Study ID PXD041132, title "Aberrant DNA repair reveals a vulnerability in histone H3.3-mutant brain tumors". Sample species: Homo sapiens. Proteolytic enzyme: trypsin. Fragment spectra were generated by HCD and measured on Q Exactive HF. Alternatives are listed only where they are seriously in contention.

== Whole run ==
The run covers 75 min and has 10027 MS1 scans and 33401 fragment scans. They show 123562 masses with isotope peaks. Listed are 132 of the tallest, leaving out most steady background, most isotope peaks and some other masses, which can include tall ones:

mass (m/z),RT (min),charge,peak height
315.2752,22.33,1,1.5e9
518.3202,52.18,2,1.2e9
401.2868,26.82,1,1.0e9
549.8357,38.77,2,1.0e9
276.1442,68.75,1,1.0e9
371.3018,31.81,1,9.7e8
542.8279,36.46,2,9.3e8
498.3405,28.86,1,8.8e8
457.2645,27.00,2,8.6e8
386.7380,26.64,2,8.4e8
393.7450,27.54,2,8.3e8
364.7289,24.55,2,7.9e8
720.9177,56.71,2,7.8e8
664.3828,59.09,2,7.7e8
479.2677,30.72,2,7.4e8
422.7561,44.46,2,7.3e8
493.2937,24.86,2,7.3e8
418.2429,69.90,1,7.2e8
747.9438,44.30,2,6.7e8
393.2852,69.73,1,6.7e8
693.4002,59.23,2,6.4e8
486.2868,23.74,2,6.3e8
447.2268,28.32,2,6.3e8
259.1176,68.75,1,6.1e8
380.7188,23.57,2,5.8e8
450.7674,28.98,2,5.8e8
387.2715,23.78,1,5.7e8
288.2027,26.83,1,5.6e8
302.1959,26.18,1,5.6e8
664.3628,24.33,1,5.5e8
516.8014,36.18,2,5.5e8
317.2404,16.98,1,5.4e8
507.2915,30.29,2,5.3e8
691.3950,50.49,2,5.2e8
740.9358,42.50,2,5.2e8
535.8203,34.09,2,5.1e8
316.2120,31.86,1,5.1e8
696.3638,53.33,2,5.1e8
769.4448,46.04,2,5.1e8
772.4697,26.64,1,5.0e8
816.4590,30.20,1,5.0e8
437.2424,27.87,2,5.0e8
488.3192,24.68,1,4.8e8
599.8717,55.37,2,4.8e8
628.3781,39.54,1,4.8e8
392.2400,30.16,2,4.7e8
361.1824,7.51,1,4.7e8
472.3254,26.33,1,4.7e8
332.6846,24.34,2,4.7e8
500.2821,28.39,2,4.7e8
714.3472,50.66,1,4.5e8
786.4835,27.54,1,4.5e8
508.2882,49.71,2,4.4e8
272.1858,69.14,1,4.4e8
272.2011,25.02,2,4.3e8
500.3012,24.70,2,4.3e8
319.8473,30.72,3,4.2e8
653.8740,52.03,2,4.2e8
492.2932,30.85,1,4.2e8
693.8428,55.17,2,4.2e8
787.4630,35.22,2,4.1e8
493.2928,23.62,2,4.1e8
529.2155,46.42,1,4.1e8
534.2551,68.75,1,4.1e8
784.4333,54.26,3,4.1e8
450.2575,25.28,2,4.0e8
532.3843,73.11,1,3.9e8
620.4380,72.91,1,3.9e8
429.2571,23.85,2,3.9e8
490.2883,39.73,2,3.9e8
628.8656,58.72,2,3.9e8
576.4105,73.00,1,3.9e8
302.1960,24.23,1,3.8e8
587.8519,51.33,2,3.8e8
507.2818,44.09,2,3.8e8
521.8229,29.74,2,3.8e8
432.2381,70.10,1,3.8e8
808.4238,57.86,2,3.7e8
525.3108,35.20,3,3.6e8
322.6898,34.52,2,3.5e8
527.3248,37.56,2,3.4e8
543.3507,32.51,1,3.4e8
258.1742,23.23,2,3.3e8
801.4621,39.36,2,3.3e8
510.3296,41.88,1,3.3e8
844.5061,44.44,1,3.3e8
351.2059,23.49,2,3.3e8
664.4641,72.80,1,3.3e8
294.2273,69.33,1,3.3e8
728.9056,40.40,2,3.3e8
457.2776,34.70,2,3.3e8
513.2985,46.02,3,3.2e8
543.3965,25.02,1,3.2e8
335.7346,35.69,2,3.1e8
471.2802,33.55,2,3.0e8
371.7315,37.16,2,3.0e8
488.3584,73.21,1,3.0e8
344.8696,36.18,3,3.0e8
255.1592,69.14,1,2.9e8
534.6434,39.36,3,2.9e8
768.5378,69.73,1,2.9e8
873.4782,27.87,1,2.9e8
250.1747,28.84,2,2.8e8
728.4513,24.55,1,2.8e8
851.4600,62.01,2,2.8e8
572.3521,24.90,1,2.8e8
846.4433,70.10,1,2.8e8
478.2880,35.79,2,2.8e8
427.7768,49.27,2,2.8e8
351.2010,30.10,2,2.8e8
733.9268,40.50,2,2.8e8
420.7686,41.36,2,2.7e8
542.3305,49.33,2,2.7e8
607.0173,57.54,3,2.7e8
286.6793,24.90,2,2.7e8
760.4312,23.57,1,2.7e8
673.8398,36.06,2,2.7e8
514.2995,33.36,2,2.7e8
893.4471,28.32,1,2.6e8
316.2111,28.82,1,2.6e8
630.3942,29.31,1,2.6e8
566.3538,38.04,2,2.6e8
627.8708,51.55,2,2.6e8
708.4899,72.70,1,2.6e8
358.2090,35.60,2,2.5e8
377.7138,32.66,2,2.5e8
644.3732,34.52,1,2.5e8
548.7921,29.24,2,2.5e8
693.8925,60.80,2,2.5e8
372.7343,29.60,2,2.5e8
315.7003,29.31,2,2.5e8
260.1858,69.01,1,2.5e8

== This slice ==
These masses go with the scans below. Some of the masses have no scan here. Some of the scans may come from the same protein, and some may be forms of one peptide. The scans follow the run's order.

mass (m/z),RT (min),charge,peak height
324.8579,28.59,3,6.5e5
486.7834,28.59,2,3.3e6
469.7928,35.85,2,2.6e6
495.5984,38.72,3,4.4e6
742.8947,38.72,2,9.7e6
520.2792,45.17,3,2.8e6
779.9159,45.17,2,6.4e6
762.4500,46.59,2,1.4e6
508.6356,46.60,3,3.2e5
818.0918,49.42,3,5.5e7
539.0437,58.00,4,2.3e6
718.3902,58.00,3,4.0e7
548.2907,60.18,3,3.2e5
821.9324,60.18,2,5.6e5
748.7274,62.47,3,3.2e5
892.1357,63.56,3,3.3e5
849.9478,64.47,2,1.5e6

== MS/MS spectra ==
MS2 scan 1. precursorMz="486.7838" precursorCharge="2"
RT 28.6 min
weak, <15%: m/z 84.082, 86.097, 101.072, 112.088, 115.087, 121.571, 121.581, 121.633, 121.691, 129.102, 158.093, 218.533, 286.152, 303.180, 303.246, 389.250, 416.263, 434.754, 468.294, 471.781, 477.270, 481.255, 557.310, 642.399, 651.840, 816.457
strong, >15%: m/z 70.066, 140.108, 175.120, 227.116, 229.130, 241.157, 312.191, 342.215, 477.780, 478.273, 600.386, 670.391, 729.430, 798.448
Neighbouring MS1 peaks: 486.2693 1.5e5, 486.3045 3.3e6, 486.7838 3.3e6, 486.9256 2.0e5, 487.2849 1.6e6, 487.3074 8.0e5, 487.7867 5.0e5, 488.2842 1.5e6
Marked peaks:
mz,ion
175.120,y1
303.180,y2
416.263,y3
600.386,y4
729.430,y5
557.310,b4
670.391,b5
798.448,b6
158.093,y1-NH3
286.152,y2-NH3
434.754,y6-NH3 2+
227.116,b2-NH3
642.399,a5
477.780,precursor-H2O 2+
478.273,precursor-NH3 2+
86.097,imm(L/I)
101.072,imm(Q)
112.088,imm(R-NH3)
Candidate peptides:
1. SREK[+56.0262]LQR (prob. 0.90)

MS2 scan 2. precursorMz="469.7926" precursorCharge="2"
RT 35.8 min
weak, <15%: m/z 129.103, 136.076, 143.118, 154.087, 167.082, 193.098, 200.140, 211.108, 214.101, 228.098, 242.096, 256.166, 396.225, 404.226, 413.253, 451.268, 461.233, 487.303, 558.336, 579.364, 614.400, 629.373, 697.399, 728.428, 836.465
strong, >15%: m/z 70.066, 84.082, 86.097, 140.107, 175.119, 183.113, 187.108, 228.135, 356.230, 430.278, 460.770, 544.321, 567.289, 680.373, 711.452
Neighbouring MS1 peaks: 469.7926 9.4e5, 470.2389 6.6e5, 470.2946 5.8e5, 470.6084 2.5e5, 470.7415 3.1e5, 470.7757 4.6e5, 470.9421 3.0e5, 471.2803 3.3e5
Marked peaks:
mz,ion
175.119,y1
430.278,y3
614.400,y4
711.452,y5
356.230,y5 2+
413.253,y6 2+
228.135,b2
211.108,b2-NH3
200.140,a2
256.166,int(K[+56.0262]A)
396.225,int(NPK[+56.0262])
70.066,imm(P)
86.097,imm(L/I)
Candidate peptides:
1. LNPK[+56.0262]K[+56.0262]AR (prob. 0.90)

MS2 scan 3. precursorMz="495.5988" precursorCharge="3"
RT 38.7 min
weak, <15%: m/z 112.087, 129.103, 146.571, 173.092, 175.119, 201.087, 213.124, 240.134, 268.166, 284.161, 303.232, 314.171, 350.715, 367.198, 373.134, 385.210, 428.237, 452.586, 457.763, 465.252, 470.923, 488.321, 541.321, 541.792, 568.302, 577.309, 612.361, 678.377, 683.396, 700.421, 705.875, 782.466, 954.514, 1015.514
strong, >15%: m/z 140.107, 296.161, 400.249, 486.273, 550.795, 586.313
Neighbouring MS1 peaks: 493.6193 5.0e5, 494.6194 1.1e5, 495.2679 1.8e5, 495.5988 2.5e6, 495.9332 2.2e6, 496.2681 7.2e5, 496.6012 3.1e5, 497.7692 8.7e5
Marked peaks:
mz,ion
175.119,y1
700.421,y6
350.715,y6 2+
400.249,y7 2+
457.763,y8 2+
486.273,y9 2+
550.795,y10 2+
586.313,y11 2+
678.377,y12 2+
452.586,y12 3+
314.171,b2
385.210,b3
428.237,y3-NH3
541.321,y4-NH3
612.361,y5-NH3
683.396,y6-NH3
782.466,y7-NH3
954.514,y9-NH3
541.792,y10-H2O 2+
577.309,y11-H2O 2+
296.161,b2-H2O
367.198,b3-H2O
173.092,int(AE-CO)
201.087,int(AE)
373.134,int(AEGD)
112.087,imm(R-NH3)
Candidate peptides:
1. EK[+56.0262]AEGDVAALNRR (prob. 0.90)

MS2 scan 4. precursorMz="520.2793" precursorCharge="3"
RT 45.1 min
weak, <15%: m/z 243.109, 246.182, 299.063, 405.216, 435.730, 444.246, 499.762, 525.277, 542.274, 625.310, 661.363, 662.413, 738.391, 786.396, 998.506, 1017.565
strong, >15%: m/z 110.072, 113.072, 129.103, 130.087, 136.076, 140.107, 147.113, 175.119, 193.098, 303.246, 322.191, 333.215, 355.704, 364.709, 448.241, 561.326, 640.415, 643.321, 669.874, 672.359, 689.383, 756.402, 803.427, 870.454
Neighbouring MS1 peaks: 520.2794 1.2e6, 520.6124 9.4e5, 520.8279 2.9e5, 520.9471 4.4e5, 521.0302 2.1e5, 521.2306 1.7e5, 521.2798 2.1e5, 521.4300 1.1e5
Marked peaks:
mz,ion
147.113,y1
246.182,y2
333.215,y3
448.241,y4
561.326,y5
689.383,y6
803.427,y7
1017.565,y9
669.874,y11 2+
405.216,b3
542.274,b4
643.321,b5
756.402,b6
870.454,b7
435.730,b7 2+
998.506,b8
499.762,b8 2+
129.103,y1-H2O
130.087,y1-NH3
672.359,y6-NH3
786.396,y7-NH3
661.363,y11-NH3 2+
625.310,b5-H2O
738.391,b6-H2O
193.098,a2
243.109,int(NQ)
322.191,int(K[+56.0262]H)
110.072,imm(H)
136.076,imm(Y)
Candidate peptides:
1. GYK[+56.0262]HTLNQIDSVK (prob. 0.90)

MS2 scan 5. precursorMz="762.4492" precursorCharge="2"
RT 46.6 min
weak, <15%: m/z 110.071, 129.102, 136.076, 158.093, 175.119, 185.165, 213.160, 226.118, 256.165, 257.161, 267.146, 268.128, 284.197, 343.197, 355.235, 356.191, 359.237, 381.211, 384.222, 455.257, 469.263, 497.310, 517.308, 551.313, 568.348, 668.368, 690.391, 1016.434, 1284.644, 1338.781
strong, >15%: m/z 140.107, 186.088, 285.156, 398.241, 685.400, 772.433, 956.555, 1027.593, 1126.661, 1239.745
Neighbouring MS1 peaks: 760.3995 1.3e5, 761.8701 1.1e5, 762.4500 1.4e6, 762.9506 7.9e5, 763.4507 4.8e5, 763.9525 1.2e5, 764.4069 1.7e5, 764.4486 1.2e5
Marked peaks:
mz,ion
175.119,y1
359.237,y2
517.308,y4
685.400,y6
772.433,y7
956.555,y8
1027.593,y9
1126.661,y10
1239.745,y11
186.088,b2
285.156,b3
398.241,b4
497.310,b5
568.348,b6
668.368,y6-NH3
267.146,b3-H2O
268.128,b3-NH3
381.211,b4-NH3
158.093,a2
257.161,a3
185.165,int(VI-CO)
213.160,int(VI)
256.165,int(AK[+56.0262])
284.197,int(AVI)
343.197,int(AK[+56.0262]S)
355.235,int(VAK[+56.0262])
Candidate peptides:
1. NAVIVAK[+56.0262]SPASAK[+56.0262]R (prob. 0.90)

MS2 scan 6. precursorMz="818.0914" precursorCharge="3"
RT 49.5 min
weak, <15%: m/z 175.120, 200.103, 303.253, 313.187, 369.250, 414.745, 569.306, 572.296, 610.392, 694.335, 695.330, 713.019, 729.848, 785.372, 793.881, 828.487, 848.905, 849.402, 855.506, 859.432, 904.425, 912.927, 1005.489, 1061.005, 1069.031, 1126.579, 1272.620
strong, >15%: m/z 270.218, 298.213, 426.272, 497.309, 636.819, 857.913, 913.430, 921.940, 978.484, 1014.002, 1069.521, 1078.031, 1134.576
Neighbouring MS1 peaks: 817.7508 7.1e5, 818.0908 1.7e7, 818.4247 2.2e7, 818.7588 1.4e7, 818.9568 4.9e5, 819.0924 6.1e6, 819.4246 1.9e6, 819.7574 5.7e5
Marked peaks:
mz,ion
175.120,y1
828.487,y7
414.745,y7 2+
572.296,y10 2+
1272.620,y11
636.819,y11 2+
694.335,y12 2+
729.848,y13 2+
793.881,y14 2+
857.913,y15 2+
921.940,y16 2+
978.484,y17 2+
1014.002,y18 2+
1078.031,y19 2+
1134.576,y20 2+
298.213,b2
426.272,b3
497.309,b4
610.392,b5
785.372,y14-NH3 2+
848.905,y15-H2O 2+
849.402,y15-NH3 2+
912.927,y16-H2O 2+
913.430,y16-NH3 2+
1005.489,y18-NH3 2+
1069.031,y19-H2O 2+
1069.521,y19-NH3 2+
270.218,a2
200.103,int(QA)
313.187,int(IQA)
Candidate peptides:
1. K[+56.0262]IQALQQQADEAEDRAQGLQR (prob. 0.90)

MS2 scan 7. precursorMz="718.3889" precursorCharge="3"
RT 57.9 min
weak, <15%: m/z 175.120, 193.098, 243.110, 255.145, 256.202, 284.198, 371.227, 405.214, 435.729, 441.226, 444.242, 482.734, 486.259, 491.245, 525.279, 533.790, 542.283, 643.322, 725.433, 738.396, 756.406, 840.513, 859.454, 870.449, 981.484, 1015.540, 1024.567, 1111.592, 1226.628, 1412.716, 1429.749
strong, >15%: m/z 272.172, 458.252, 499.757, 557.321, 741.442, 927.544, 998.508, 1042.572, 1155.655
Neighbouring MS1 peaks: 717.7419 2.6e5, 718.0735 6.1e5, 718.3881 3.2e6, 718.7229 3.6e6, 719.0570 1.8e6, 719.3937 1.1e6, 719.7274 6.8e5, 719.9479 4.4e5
Relative to scan 4, the neutral mass is about 594.33 Da heavier. Shared peaks include scan 4's b3, b5, b6, b7, b7 2+, b8 and b8 2+. Shifted by that mass: scan 4's y1 to 741.442 (y5 here), y2 to 840.513 (y6 here), y3 to 927.544 (y7 here), y4 to 1042.572 (y8 here), y5 to 1155.655 (y9 here).
Marked peaks:
mz,ion
175.120,y1
272.172,y2
458.252,y3
557.321,y4
741.442,y5
371.227,y5 2+
840.513,y6
927.544,y7
1042.572,y8
1155.655,y9
405.214,b3
643.322,b5
756.406,b6
870.449,b7
435.729,b7 2+
998.508,b8
499.757,b8 2+
1111.592,b9
1226.628,b10
1412.716,b12
255.145,y2-NH3
441.226,y3-NH3
1024.567,y8-H2O
738.396,b6-H2O
981.484,b8-NH3
491.245,b8-NH3 2+
193.098,a2
243.110,int(NQ)
256.202,int(VK[+56.0262]-CO)
284.198,int(VK[+56.0262])
486.259,int(DSVK[+56.0262])
Candidate peptides:
1. GYK[+56.0262]HTLNQIDSVK[+56.0262]VWPR (prob. 0.90)

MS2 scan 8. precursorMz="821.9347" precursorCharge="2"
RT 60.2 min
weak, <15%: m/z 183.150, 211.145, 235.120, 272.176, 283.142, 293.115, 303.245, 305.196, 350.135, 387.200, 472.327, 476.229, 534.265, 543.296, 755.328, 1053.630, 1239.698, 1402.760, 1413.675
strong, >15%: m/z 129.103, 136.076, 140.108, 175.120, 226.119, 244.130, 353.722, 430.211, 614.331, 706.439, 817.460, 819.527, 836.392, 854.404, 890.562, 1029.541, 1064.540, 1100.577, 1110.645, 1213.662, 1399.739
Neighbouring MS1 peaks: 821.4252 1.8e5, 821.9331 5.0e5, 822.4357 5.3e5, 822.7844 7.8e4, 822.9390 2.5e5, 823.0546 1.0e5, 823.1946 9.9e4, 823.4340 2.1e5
Marked peaks:
mz,ion
175.120,y1
387.200,y3
534.265,y4
817.460,y7
1029.541,y9
1100.577,y10
1213.662,y11
1399.739,y12
244.130,b2
430.211,b3
543.296,b4
614.331,b5
226.119,b2-H2O
Candidate peptides:
1. DKWLAPDGLIFPDR (prob. 0.99)

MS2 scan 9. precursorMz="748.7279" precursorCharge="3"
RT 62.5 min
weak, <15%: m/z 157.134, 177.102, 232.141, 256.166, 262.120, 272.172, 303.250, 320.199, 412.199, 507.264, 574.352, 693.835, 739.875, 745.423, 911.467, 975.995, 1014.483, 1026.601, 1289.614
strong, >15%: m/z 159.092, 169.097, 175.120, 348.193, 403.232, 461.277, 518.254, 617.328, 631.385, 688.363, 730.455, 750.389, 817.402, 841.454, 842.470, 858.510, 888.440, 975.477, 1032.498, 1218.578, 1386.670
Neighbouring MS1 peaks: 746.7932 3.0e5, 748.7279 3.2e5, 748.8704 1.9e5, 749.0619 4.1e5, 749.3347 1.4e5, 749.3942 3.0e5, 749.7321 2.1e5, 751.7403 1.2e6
Marked peaks:
mz,ion
175.120,y1
403.232,y3
518.254,y4
617.328,y5
688.363,y6
817.402,y7
888.440,y8
975.477,y9
1032.498,y10
1218.578,y11
1289.614,y12
1386.670,y13
693.835,y13 2+
348.193,b2
461.277,b3
631.385,b5
730.455,b6
858.510,b7
1026.601,b9
1014.483,y10-H2O
157.134,a1
320.199,a2
169.097,int(PA)
412.199,int(PAWG)
159.092,imm(W)
Candidate peptides:
1. [+56.0262]-KYLLGVQPAWGSAEAVDIDR (prob. 0.60)
2. K[+56.0262]YLLGVQPAWGSAEAVDIDR (prob. 0.25)
The doubt is over which residue is modified.

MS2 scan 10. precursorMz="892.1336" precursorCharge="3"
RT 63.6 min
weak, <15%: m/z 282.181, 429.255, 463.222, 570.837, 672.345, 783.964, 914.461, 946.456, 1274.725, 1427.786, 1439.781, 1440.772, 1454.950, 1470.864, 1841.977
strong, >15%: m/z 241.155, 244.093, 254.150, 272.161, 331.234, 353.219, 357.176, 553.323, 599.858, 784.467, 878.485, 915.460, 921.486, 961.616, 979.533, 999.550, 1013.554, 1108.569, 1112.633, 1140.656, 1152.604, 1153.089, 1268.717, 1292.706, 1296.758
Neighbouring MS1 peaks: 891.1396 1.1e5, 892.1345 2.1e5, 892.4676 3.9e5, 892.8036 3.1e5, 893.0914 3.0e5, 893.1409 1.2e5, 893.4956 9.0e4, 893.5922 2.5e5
Marked peaks:
mz,ion
553.323,y4
878.485,y7
979.533,y8
1108.569,y9
1292.706,y10
1439.781,y11
1841.977,y15
921.486,y15 2+
1013.554,y16 2+
1152.604,y18 2+
272.161,b3
254.150,b3-H2O
353.219,b4-H2O
357.176,int(DLQ)
463.222,int(YDK[+56.0262])
1440.772,y11 isotope
Candidate peptides:
1. AVTVYDK[+56.0262]PASFFK[+56.0262]ETPLDLQHR (prob. 0.40)
2. another sequence or form (prob. 0.60)

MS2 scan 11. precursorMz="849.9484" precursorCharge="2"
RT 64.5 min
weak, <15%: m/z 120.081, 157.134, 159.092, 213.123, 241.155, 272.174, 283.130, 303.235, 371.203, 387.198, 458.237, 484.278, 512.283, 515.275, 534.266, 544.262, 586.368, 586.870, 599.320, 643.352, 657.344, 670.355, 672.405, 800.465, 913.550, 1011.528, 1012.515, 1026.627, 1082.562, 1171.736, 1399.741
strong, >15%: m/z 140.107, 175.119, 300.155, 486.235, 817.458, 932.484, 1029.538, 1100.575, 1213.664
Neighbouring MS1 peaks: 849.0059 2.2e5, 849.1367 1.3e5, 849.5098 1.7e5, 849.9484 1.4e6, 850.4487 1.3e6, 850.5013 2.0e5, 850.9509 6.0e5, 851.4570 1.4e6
Relative to scan 8, the neutral mass is about 56.03 Da heavier. Shared peaks include scan 8's y1, y3, y4, y7, y9, y10, y11 and y12. Shifted by that mass: scan 8's b2 to 300.155, b3 to 486.235, b4 to 599.320, b5 to 670.355.
Marked peaks:
mz,ion
175.119,y1
387.198,y3
534.266,y4
817.458,y7
932.484,y8
1029.538,y9
515.275,y9 2+
1100.575,y10
1213.664,y11
1399.741,y12
300.155,b2
486.235,b3
599.320,b4
670.355,b5
1011.528,y9-H2O
1012.515,y9-NH3
1082.562,y10-H2O
283.130,b2-NH3
458.237,a3
120.081,imm(F)
159.092,imm(W)
Candidate peptides:
1. DK[+56.0262]WLAPDGLIFPDR (prob. 0.90)

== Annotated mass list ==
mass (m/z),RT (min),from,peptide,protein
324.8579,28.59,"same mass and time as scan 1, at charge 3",SREK[+56.0262]LQR,SCCPDH
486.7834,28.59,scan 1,SREK[+56.0262]LQR,SCCPDH
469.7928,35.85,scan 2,LNPK[+56.0262]K[+56.0262]AR,FLNA (or a close relative)
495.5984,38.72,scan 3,EK[+56.0262]AEGDVAALNRR,TPM4
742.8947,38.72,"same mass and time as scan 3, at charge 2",EK[+56.0262]AEGDVAALNRR,TPM4
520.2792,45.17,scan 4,GYK[+56.0262]HTLNQIDSVK,"AHSG of Bos taurus, a contaminant"
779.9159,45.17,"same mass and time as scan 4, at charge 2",GYK[+56.0262]HTLNQIDSVK,"AHSG of Bos taurus, a contaminant"
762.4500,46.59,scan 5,NAVIVAK[+56.0262]SPASAK[+56.0262]R,PRPSAP2
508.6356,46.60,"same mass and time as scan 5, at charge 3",NAVIVAK[+56.0262]SPASAK[+56.0262]R,PRPSAP2
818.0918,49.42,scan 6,K[+56.0262]IQALQQQADEAEDRAQGLQR,TPM4
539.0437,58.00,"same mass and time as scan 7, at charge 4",GYK[+56.0262]HTLNQIDSVK[+56.0262]VWPR,"AHSG of Bos taurus, a contaminant"
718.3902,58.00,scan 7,GYK[+56.0262]HTLNQIDSVK[+56.0262]VWPR,"AHSG of Bos taurus, a contaminant"
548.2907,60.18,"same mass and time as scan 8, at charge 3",DKWLAPDGLIFPDR,PRMT1
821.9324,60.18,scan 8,DKWLAPDGLIFPDR,PRMT1
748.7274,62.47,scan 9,[+56.0262]-KYLLGVQPAWGSAEAVDIDR (site uncertain),PMPCA
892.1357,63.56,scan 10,AVTVYDK[+56.0262]PASFFK[+56.0262]ETPLDLQHR (only a guess),"ALG1, if the peptide is right"
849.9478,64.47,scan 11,DK[+56.0262]WLAPDGLIFPDR,PRMT1

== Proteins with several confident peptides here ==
- Scans 3 and 6: 2 peptides of Tropomyosin alpha-4 chain (TPM4, P67936). These scans cover residues 13-33 and 43-55 of its 248 residues.
- Scans 4 and 7: 2 peptides of Alpha-2-HS-glycoprotein (AHSG, P12763, Bos taurus), a common contaminant. These scans cover residues 55-71 of its 359 residues.